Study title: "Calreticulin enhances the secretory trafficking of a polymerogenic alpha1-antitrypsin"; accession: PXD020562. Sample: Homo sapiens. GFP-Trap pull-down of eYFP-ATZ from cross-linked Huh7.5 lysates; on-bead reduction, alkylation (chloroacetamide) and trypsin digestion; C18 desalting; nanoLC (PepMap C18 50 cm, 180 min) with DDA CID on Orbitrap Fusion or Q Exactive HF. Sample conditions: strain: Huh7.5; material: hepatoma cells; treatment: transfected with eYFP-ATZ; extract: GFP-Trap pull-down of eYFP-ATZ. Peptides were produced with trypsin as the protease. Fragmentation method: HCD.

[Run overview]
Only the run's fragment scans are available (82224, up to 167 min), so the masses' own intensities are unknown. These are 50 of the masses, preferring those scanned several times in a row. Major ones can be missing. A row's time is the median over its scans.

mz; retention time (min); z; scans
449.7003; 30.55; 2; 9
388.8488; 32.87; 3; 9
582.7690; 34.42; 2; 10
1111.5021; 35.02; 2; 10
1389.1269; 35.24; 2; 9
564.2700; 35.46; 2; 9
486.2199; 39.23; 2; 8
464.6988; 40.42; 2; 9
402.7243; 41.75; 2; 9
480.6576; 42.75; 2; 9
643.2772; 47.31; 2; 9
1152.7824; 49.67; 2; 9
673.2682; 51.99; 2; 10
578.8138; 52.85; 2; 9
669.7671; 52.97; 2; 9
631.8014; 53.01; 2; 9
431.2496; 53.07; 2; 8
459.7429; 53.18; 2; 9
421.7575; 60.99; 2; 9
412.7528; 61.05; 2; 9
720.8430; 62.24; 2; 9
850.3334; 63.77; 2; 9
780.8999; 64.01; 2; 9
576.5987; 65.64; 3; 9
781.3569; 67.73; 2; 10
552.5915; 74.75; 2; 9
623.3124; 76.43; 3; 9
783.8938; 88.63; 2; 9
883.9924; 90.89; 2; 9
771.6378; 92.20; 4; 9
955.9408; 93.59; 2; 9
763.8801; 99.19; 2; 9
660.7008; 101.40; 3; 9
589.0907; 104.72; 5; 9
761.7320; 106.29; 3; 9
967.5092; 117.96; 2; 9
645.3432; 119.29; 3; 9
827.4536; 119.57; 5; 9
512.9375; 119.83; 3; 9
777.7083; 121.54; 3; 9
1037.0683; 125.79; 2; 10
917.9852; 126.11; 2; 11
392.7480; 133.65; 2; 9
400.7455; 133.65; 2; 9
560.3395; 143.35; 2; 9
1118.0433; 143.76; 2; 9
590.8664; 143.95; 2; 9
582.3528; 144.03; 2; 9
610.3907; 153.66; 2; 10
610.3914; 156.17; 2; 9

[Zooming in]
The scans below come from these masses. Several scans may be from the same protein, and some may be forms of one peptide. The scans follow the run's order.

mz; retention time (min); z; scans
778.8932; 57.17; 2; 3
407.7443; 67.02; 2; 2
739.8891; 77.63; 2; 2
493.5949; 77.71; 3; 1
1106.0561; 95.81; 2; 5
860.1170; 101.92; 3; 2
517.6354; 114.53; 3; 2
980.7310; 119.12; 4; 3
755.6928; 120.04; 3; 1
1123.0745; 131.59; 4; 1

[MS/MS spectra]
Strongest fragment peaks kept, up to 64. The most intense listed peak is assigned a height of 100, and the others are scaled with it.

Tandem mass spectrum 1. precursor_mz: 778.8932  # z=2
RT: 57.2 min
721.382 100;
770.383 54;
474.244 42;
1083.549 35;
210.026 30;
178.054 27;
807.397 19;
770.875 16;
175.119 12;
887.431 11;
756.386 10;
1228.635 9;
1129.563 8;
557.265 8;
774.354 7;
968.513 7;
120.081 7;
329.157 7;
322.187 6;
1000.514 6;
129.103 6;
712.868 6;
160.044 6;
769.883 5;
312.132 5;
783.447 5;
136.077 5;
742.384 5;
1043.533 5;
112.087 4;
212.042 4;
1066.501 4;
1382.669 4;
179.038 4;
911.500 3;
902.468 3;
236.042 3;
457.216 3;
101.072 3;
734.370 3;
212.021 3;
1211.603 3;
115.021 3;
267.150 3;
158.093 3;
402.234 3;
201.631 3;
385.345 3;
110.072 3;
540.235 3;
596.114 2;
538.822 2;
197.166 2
Putative peptide: N[+0.9840]GRVEIIANDQGNR
ID confidence: almost certain, 99%
Other candidates: none found
Protein: Endoplasmic reticulum chaperone BiP (HSPA5, P11021)
Interpreted peaks:
721.382 100 (y13^2+);
770.383 54 (p-NH3^2+);
474.244 42 (y4);
1083.549 35 (b10);
210.026 30 (?);
178.054 27 (?);
807.397 19 (?);
770.875 16 (?);
175.119 12 (y1);
887.431 11 (y8);
756.386 10 (?);
1228.635 9 (y11);
1129.563 8 (y10);
557.265 8 (b5);
774.354 7 (y7);
968.513 7 (b9);
120.081 7 (?);
329.157 7 (b3);
322.187 6 (?);
1000.514 6 (y9);
129.103 6 (?);
712.868 6 (y13-NH3^2+);
160.044 6 (?);
769.883 5 (p-H2O^2+);
312.132 5 (b3-NH3);
783.447 5 (b7);
136.077 5 (?);
742.384 5 (?);
1043.533 5 (?);
112.087 4 (immonium R-NH3);
212.042 4 (?);
1066.501 4 (b10-NH3);
1382.669 4 (b13);
179.038 4 (?);
911.500 3 (?);
902.468 3 (?);
236.042 3 (?);
457.216 3 (y4-NH3);
101.072 3 (immonium Q);
734.370 3 (?);
212.021 3 (?);
1211.603 3 (b11);
115.021 3 (?);
267.150 3 (?);
158.093 3 (y1-NH3);
402.234 3 (?);
201.631 3 (?);
385.345 3 (?);
110.072 3 (?);
540.235 3 (b5-NH3);
596.114 2 (?);
538.822 2 (?);
197.166 2 (?)

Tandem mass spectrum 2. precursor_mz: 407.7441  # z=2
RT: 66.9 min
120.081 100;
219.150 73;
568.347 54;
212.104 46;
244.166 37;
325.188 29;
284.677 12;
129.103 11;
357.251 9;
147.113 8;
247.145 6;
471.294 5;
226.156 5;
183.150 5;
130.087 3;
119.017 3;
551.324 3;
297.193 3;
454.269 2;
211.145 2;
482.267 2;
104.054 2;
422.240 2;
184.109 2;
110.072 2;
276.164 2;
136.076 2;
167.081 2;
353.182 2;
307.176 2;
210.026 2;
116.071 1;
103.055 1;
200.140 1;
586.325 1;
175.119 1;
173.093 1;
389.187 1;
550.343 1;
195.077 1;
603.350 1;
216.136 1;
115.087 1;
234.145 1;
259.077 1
Putative peptide: FVPNLPK
ID confidence: almost certain, 99%
Other candidates: none found
Protein: Dipeptidyl peptidase 3 (DPP3, Q9NY33)
Interpreted peaks:
120.081 100 (immonium F);
219.150 73 (a2);
568.347 54 (y5);
212.104 46 (int. PN);
244.166 37 (y2);
325.188 29 (int. PNL);
284.677 12 (y5^2+);
129.103 11 (y1-H2O);
357.251 9 (y3);
147.113 8 (y1);
247.145 6 (b2);
471.294 5 (y4);
226.156 5 (y2-H2O);
183.150 5 (int. LP-CO);
130.087 3 (y1-NH3);
119.017 3 (?);
551.324 3 (y5-NH3);
297.193 3 (?);
454.269 2 (y4-NH3);
211.145 2 (int. LP);
482.267 2 (?);
104.054 2 (?);
422.240 2 (int. PNLP);
184.109 2 (int. PN-CO);
110.072 2 (?);
276.164 2 (y5-NH3^2+);
136.076 2 (?);
167.081 2 (?);
353.182 2 (?);
307.176 2 (?);
210.026 2 (?);
116.071 1 (?);
103.055 1 (?);
200.140 1 (?);
586.325 1 (?);
175.119 1 (?);
173.093 1 (?);
389.187 1 (?);
550.343 1 (?);
195.077 1 (?);
603.350 1 (?);
216.136 1 (?);
115.087 1 (?);
234.145 1 (?);
259.077 1 (?)

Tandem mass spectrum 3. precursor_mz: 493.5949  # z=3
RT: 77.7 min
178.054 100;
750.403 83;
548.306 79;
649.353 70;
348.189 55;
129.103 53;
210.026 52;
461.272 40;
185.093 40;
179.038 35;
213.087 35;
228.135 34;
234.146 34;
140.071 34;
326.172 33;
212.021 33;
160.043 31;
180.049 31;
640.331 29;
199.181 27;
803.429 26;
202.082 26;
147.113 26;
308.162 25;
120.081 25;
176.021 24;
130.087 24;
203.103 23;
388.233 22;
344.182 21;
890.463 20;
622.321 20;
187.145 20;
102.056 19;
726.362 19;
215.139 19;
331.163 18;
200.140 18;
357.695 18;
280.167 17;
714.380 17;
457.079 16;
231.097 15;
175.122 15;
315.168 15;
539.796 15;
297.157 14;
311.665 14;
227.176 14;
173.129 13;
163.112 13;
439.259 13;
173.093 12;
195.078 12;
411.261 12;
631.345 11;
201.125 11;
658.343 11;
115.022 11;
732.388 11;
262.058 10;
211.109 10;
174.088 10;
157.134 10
Putative peptide: ETLLNSATTSLNSK
ID confidence: almost certain, 99%
Other candidates: none found
Protein: T-complex protein 1 subunit delta (CCT4, P50991)
Interpreted peaks:
178.054 100 (?);
750.403 83 (y7);
548.306 79 (y5);
649.353 70 (y6);
348.189 55 (y3);
129.103 53 (y1-H2O);
210.026 52 (?);
461.272 40 (y4);
185.093 40 (?);
179.038 35 (?);
213.087 35 (b2-H2O);
228.135 34 (int. LN);
234.146 34 (y2);
140.071 34 (?);
326.172 33 (b3-H2O);
212.021 33 (?);
160.043 31 (?);
180.049 31 (?);
640.331 29 (b6-H2O);
199.181 27 (int. LL-CO);
803.429 26 (y8-H2O);
202.082 26 (int. NS);
147.113 26 (y1);
308.162 25 (?);
120.081 25 (?);
176.021 24 (?);
130.087 24 (y1-NH3);
203.103 23 (a2);
388.233 22 (?);
344.182 21 (b3);
890.463 20 (y9-H2O);
622.321 20 (?);
187.145 20 (int. TL-CO);
102.056 19 (a1);
726.362 19 (?);
215.139 19 (int. TL);
331.163 18 (y3-NH3);
200.140 18 (int. LN-CO);
357.695 18 (?);
280.167 17 (?);
714.380 17 (?);
457.079 16 (?);
231.097 15 (b2);
175.122 15 (?);
315.168 15 (int. LNS);
539.796 15 (?);
297.157 14 (int. LNS-H2O);
311.665 14 (?);
227.176 14 (int. LL);
173.129 13 (int. SL-CO);
163.112 13 (?);
439.259 13 (b4-H2O);
173.093 12 (int. AT);
195.078 12 (?);
411.261 12 (?);
631.345 11 (y6-H2O);
201.125 11 (int. SL);
658.343 11 (b6);
115.022 11 (?);
732.388 11 (y7-H2O);
262.058 10 (?);
211.109 10 (?);
174.088 10 (int. NS-CO);
157.134 10 (?)

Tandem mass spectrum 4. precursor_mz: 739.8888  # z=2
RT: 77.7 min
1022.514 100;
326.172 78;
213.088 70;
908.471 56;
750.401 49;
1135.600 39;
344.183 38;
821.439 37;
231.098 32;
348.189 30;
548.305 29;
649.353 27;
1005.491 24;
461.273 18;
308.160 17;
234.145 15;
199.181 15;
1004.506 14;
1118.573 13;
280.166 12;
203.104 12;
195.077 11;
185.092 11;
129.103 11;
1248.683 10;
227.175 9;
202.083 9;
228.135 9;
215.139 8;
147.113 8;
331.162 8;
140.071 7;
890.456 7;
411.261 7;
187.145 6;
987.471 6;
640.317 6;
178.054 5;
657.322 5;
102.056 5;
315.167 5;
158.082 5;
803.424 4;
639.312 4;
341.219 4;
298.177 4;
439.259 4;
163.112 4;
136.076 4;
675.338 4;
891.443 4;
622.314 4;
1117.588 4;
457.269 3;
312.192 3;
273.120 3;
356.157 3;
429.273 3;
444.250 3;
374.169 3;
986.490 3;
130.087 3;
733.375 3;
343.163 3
Same neutral mass as scan 3, in a different charge state and at about the same time. Shared peaks include that scan's b3, y1, y2, y3, y4, y5, y6 and y7.
Putative peptide: ETLLNSATTSLNSK
ID confidence: almost certain, 99%
Other candidates: none found
Protein: T-complex protein 1 subunit delta (CCT4, P50991)
Interpreted peaks:
1022.514 100 (y10);
326.172 78 (b3-H2O);
213.088 70 (b2-H2O);
908.471 56 (y9);
750.401 49 (y7);
1135.600 39 (y11);
344.183 38 (b3);
821.439 37 (y8);
231.098 32 (b2);
348.189 30 (y3);
548.305 29 (y5);
649.353 27 (y6);
1005.491 24 (y10-NH3);
461.273 18 (y4);
308.160 17 (?);
234.145 15 (y2);
199.181 15 (int. LL-CO);
1004.506 14 (y10-H2O);
1118.573 13 (y11-NH3);
280.166 12 (?);
203.104 12 (a2);
195.077 11 (?);
185.092 11 (?);
129.103 11 (y1-H2O);
1248.683 10 (y12);
227.175 9 (int. LL);
202.083 9 (int. NS);
228.135 9 (int. LN);
215.139 8 (int. TL);
147.113 8 (y1);
331.162 8 (y3-NH3);
140.071 7 (?);
890.456 7 (y9-H2O);
411.261 7 (?);
187.145 6 (int. TL-CO);
987.471 6 (?);
640.317 6 (?);
178.054 5 (?);
657.322 5 (?);
102.056 5 (a1);
315.167 5 (int. LNS);
158.082 5 (?);
803.424 4 (y8-H2O);
639.312 4 (?);
341.219 4 (int. LLN);
298.177 4 (?);
439.259 4 (b4-H2O);
163.112 4 (?);
136.076 4 (?);
675.338 4 (?);
891.443 4 (y9-NH3);
622.314 4 (?);
1117.588 4 (y11-H2O);
457.269 3 (b4);
312.192 3 (?);
273.120 3 (int. NSA);
356.157 3 (?);
429.273 3 (a4);
444.250 3 (y4-NH3);
374.169 3 (int. NSAT);
986.490 3 (?);
130.087 3 (y1-NH3);
733.375 3 (y7-NH3);
343.163 3 (?)

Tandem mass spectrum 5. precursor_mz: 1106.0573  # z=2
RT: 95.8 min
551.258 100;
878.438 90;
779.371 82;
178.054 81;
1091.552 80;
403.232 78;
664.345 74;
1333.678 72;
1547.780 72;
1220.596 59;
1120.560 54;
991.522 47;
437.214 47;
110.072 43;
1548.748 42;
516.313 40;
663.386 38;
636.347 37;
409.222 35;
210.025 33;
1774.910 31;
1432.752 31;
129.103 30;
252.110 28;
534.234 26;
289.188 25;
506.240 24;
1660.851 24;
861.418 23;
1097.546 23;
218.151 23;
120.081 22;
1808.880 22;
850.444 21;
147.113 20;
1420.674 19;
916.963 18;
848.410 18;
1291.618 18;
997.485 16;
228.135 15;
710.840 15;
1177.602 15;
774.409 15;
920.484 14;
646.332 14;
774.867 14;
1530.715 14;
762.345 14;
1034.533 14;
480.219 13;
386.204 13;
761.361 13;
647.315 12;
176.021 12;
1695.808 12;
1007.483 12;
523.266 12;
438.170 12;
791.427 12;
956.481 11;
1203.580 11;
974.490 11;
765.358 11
Putative peptide: LGEHNIDVLEGNEQFINAAK
ID confidence: almost certain, 99%
Other candidates: none found
Protein: Trypsin (P00761, Sus scrofa), a common contaminant
Interpreted peaks:
551.258 100 (b5);
878.438 90 (b8);
779.371 82 (b7);
178.054 81 (?);
1091.552 80 (y10);
403.232 78 (y4);
664.345 74 (b6);
1333.678 72 (y12);
1547.780 72 (y14);
1220.596 59 (y11);
1120.560 54 (b10);
991.522 47 (b9);
437.214 47 (b4);
110.072 43 (immonium H);
1548.748 42 (b14);
516.313 40 (y5);
663.386 38 (y6);
636.347 37 (a6);
409.222 35 (a4);
210.025 33 (?);
1774.910 31 (y16);
1432.752 31 (y13);
129.103 30 (y1-H2O);
252.110 28 (int. HN);
534.234 26 (b5-NH3);
289.188 25 (y3);
506.240 24 (?);
1660.851 24 (y15);
861.418 23 (b8-NH3);
1097.546 23 (p-NH3^2+);
218.151 23 (y2);
120.081 22 (immonium F);
1808.880 22 (b16);
850.444 21 (a8);
147.113 20 (y1);
1420.674 19 (b13);
916.963 18 (?);
848.410 18 (b15^2+);
1291.618 18 (b12);
997.485 16 (b18^2+);
228.135 15 (int. NI);
710.840 15 (b13^2+);
1177.602 15 (b11);
774.409 15 (y7-NH3);
920.484 14 (y8);
646.332 14 (b6-H2O);
774.867 14 (b14^2+);
1530.715 14 (b14-H2O);
762.345 14 (b7-NH3);
1034.533 14 (y9);
480.219 13 (int. HNID);
386.204 13 (y4-NH3);
761.361 13 (b7-H2O);
647.315 12 (b6-NH3);
176.021 12 (?);
1695.808 12 (b15);
1007.483 12 (?);
523.266 12 (a5);
438.170 12 (?);
791.427 12 (?);
956.481 11 (y17^2+);
1203.580 11 (y11-NH3);
974.490 11 (b9-NH3);
765.358 11 (?)

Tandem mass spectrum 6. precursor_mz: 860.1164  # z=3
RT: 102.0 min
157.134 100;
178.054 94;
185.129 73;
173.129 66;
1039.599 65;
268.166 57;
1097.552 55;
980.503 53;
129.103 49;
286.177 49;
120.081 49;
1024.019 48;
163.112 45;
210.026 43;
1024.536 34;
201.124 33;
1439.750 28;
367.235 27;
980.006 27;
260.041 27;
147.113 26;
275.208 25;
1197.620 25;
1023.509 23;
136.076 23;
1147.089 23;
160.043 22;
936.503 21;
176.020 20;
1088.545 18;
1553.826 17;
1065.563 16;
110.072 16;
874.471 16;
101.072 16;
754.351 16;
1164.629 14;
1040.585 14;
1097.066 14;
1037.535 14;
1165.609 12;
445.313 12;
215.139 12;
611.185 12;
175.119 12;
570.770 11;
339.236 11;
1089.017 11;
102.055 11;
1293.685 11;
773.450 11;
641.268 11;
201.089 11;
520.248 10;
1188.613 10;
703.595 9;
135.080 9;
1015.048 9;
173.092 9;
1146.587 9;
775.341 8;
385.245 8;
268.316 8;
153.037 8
Putative peptide: AITVFSPDGHLFQ[+0.9840]VEYAQEAVKK
ID confidence: more likely than not, 80%
Other candidates: AITVFSPDGHLFQVEYAQEAVKK isolated at M+1 (less likely, 10%)
Either deamidation, or the instrument picked a heavier isotope.
Protein: Proteasome subunit alpha type-7 (PSMA7, O14818) (or a close relative)
Interpreted peaks for the leading candidate:
157.134 100 (a2);
178.054 94 (?);
185.129 73 (b2);
173.129 66 (int. TV-CO);
1039.599 65 (?);
268.166 57 (b3-H2O);
1097.552 55 (y19^2+);
980.503 53 (y17^2+);
129.103 49 (y1-H2O);
286.177 49 (b3);
120.081 49 (immonium F);
1024.019 48 (y18^2+);
163.112 45 (?);
210.026 43 (?);
1024.536 34 (?);
201.124 33 (int. TV);
1439.750 28 (?);
367.235 27 (b4-H2O);
980.006 27 (?);
260.041 27 (?);
147.113 26 (y1);
275.208 25 (y2);
1197.620 25 (y21^2+);
1023.509 23 (?);
136.076 23 (immonium Y);
1147.089 23 (y20^2+);
160.043 22 (?);
936.503 21 (y8);
176.020 20 (?);
1088.545 18 (y19-H2O^2+);
1553.826 17 (y13);
1065.563 16 (y9);
110.072 16 (immonium H);
874.471 16 (y15^2+);
101.072 16 (immonium Q);
754.351 16 (?);
1164.629 14 (y10);
1040.585 14 (?);
1097.066 14 (?);
1037.535 14 (?);
1165.609 12 (?);
445.313 12 (y4);
215.139 12 (int. IT);
611.185 12 (?);
175.119 12 (?);
570.770 11 (?);
339.236 11 (?);
1089.017 11 (y19-NH3^2+);
102.055 11 (immonium E);
1293.685 11 (y11);
773.450 11 (y7);
641.268 11 (?);
201.089 11 (int. EA);
520.248 10 (?);
1188.613 10 (y21-H2O^2+);
703.595 9 (?);
135.080 9 (?);
1015.048 9 (?);
173.092 9 (int. EA-CO);
1146.587 9 (?);
775.341 8 (?);
385.245 8 (b4);
268.316 8 (?);
153.037 8 (?)

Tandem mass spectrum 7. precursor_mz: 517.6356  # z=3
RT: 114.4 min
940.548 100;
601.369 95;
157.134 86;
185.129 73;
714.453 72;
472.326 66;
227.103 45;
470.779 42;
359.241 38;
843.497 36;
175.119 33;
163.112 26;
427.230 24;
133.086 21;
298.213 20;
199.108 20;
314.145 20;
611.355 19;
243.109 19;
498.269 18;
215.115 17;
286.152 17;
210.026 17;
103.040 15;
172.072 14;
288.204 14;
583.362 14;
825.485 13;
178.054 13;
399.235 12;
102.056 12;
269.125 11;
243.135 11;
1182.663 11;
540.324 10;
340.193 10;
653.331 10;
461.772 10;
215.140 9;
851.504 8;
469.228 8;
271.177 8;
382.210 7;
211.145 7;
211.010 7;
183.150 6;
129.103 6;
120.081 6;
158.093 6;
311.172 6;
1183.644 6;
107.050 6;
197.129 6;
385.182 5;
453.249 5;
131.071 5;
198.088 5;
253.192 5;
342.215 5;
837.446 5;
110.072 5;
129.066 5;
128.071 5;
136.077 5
Putative peptide: ALIAGGGAPEIELALR
ID confidence: almost certain, 99%
Other candidates: none found
Protein: T-complex protein 1 subunit delta (CCT4, P50991)
Interpreted peaks:
940.548 100 (y8);
601.369 95 (y5);
157.134 86 (a2);
185.129 73 (b2);
714.453 72 (y6);
472.326 66 (y4);
227.103 45 (int. PE);
470.779 42 (y8^2+);
359.241 38 (y3);
843.497 36 (y7);
175.119 33 (y1);
163.112 26 (?);
427.230 24 (?);
133.086 21 (?);
298.213 20 (b3);
199.108 20 (int. PE-CO);
314.145 20 (?);
611.355 19 (b8);
243.109 19 (int. AGGG);
498.269 18 (?);
215.115 17 (?);
286.152 17 (?);
210.026 17 (?);
103.040 15 (?);
172.072 14 (int. GGG);
288.204 14 (y2);
583.362 14 (y5-H2O);
825.485 13 (y7-H2O);
178.054 13 (?);
399.235 12 (?);
102.056 12 (immonium E);
269.125 11 (?);
243.135 11 (int. EI);
1182.663 11 (?);
540.324 10 (?);
340.193 10 (?);
653.331 10 (?);
461.772 10 (y8-H2O^2+);
215.140 9 (int. EI-CO);
851.504 8 (?);
469.228 8 (int. PEIE);
271.177 8 (y2-NH3);
382.210 7 (?);
211.145 7 (?);
211.010 7 (?);
183.150 6 (?);
129.103 6 (?);
120.081 6 (?);
158.093 6 (y1-NH3);
311.172 6 (?);
1183.644 6 (?);
107.050 6 (?);
197.129 6 (?);
385.182 5 (?);
453.249 5 (?);
131.071 5 (?);
198.088 5 (?);
253.192 5 (?);
342.215 5 (y3-NH3);
837.446 5 (b10);
110.072 5 (?);
129.066 5 (int. AG);
128.071 5 (?);
136.077 5 (?)

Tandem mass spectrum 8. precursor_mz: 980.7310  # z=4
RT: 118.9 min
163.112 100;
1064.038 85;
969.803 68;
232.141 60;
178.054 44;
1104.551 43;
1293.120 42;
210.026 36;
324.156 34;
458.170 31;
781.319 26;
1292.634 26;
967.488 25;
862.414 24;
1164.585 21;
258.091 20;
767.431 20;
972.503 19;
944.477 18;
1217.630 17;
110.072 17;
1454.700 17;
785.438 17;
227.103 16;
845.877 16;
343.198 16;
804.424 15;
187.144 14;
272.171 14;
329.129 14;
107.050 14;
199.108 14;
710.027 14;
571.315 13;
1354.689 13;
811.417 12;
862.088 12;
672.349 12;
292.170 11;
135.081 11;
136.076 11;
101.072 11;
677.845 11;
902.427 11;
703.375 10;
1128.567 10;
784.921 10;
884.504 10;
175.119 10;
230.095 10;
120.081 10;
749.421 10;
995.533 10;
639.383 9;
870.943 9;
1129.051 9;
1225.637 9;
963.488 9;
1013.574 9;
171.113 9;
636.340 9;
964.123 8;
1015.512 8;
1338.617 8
Putative peptide: TLQVETLVEPPEPC[+57.0215]AEPAAFGDTLHIHYTGSLVDGR
ID confidence: almost certain, 99%
Other candidates: none found
Protein: Peptidyl-prolyl cis-trans isomerase FKBP11 (FKBP11, Q9NYL4)
Interpreted peaks:
163.112 100 (?);
1064.038 85 (y20^2+);
969.803 68 (y27^3+);
232.141 60 (y2);
178.054 44 (?);
1104.551 43 (y10);
1293.120 42 (?);
210.026 36 (?);
324.156 34 (int. EPP);
458.170 31 (int. EPC[+57.0215]A);
781.319 26 (?);
1292.634 26 (y24^2+);
967.488 25 (y9);
862.414 24 (y16-NH3^2+);
1164.585 21 (?);
258.091 20 (int. PC[+57.0215]);
767.431 20 (b7-H2O);
972.503 19 (?);
944.477 18 (y17^2+);
1217.630 17 (y11);
110.072 17 (immonium H);
1454.700 17 (?);
785.438 17 (b7);
227.103 16 (int. EP);
845.877 16 (?);
343.198 16 (b3);
804.424 15 (y8);
187.144 14 (a2);
272.171 14 (?);
329.129 14 (int. PC[+57.0215]A);
107.050 14 (?);
199.108 14 (int. EP-CO);
710.027 14 (?);
571.315 13 (b5);
1354.689 13 (y12);
811.417 12 (?);
862.088 12 (y24^3+);
672.349 12 (b6);
292.170 11 (?);
135.081 11 (?);
136.076 11 (immonium Y);
101.072 11 (immonium Q);
677.845 11 (y12^2+);
902.427 11 (?);
703.375 10 (y7);
1128.567 10 (y21^2+);
784.921 10 (y14^2+);
884.504 10 (b8);
175.119 10 (y1);
230.095 10 (int. PC[+57.0215]-CO);
120.081 10 (immonium F);
749.421 10 (?);
995.533 10 (b9-H2O);
639.383 9 (?);
870.943 9 (y16^2+);
1129.051 9 (?);
1225.637 9 (?);
963.488 9 (?);
1013.574 9 (?);
171.113 9 (?);
636.340 9 (?);
964.123 8 (?);
1015.512 8 (y19^2+);
1338.617 8 (?)

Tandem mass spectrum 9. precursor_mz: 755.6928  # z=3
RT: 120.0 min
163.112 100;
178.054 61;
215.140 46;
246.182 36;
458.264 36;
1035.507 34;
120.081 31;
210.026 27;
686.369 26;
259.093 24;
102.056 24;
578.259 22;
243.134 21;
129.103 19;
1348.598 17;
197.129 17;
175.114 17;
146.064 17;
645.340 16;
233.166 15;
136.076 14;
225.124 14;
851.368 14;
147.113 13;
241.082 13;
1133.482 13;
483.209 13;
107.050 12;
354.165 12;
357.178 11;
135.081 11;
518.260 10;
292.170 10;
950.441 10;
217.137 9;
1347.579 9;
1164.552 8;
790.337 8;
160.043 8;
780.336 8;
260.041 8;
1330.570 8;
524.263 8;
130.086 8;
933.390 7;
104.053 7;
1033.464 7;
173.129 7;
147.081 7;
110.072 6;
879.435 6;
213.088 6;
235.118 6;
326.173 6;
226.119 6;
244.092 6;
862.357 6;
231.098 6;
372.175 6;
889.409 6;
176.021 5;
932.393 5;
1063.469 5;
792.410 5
Putative peptide: ELEEMIENLEPHIDDPDVK
ID confidence: highly likely, 90%
Other candidates: none found
Protein: Serine/threonine-protein phosphatase 4 regulatory subunit 1 (PPP4R1, Q8TF05)
Interpreted peaks:
163.112 100 (?);
178.054 61 (?);
215.140 46 (a2);
246.182 36 (y2);
458.264 36 (y4);
1035.507 34 (y9);
120.081 31 (?);
210.026 27 (?);
686.369 26 (?);
259.093 24 (?);
102.056 24 (a1);
578.259 22 (int. PHIDD);
243.134 21 (b2);
129.103 19 (y1-H2O);
1348.598 17 (?);
197.129 17 (?);
175.114 17 (?);
146.064 17 (?);
645.340 16 (?);
233.166 15 (?);
136.076 14 (?);
225.124 14 (b2-H2O);
851.368 14 (?);
147.113 13 (y1);
241.082 13 (?);
1133.482 13 (?);
483.209 13 (b4-H2O);
107.050 12 (?);
354.165 12 (b3-H2O);
357.178 11 (int. IEN);
135.081 11 (?);
518.260 10 (y9^2+);
292.170 10 (?);
950.441 10 (?);
217.137 9 (?);
1347.579 9 (?);
1164.552 8 (y10);
790.337 8 (?);
160.043 8 (?);
780.336 8 (?);
260.041 8 (?);
1330.570 8 (?);
524.263 8 (?);
130.086 8 (y1-NH3);
933.390 7 (?);
104.053 7 (immonium M);
1033.464 7 (?);
173.129 7 (?);
147.081 7 (?);
110.072 6 (immonium H);
879.435 6 (?);
213.088 6 (?);
235.118 6 (?);
326.173 6 (?);
226.119 6 (?);
244.092 6 (?);
862.357 6 (?);
231.098 6 (?);
372.175 6 (b3);
889.409 6 (?);
176.021 5 (?);
932.393 5 (?);
1063.469 5 (?);
792.410 5 (?)

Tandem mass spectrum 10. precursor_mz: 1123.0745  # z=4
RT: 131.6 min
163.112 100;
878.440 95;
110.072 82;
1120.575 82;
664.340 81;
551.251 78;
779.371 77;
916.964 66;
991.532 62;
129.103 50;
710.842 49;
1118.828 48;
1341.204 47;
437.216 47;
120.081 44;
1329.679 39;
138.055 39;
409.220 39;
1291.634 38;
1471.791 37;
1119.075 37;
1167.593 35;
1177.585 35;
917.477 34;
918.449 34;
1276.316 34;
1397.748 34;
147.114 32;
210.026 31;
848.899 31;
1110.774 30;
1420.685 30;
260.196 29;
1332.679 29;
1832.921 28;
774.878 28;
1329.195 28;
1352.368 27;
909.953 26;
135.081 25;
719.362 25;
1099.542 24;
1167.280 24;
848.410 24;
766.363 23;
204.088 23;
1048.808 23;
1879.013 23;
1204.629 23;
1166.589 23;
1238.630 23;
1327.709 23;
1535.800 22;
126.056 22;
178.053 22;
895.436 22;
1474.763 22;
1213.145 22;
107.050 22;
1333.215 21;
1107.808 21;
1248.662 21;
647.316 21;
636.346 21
Putative peptide: no peptide assigned

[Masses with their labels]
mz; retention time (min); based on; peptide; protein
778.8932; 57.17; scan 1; N[+0.9840]GRVEIIANDQGNR; HSPA5
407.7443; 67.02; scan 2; FVPNLPK; DPP3
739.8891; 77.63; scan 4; ETLLNSATTSLNSK; CCT4
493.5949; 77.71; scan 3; ETLLNSATTSLNSK; CCT4
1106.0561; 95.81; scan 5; LGEHNIDVLEGNEQFINAAK; Trypsin (P00761) of Sus scrofa, a contaminant
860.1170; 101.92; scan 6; AITVFSPDGHLFQ[+0.9840]VEYAQEAVKK (uncertain); PSMA7 (or a close relative)
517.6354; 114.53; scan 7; ALIAGGGAPEIELALR; CCT4
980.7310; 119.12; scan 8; TLQVETLVEPPEPC[+57.0215]AEPAAFGDTLHIHYTGSLVDGR; FKBP11
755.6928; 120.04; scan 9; ELEEMIENLEPHIDDPDVK; PPP4R1
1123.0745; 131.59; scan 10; unlabelled; -

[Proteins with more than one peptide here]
- Scans 3, 4 and 7: 2 peptides of T-complex protein 1 subunit delta (CCT4, P50991). These scans cover residues 161-174 and 420-435 of its 539 residues.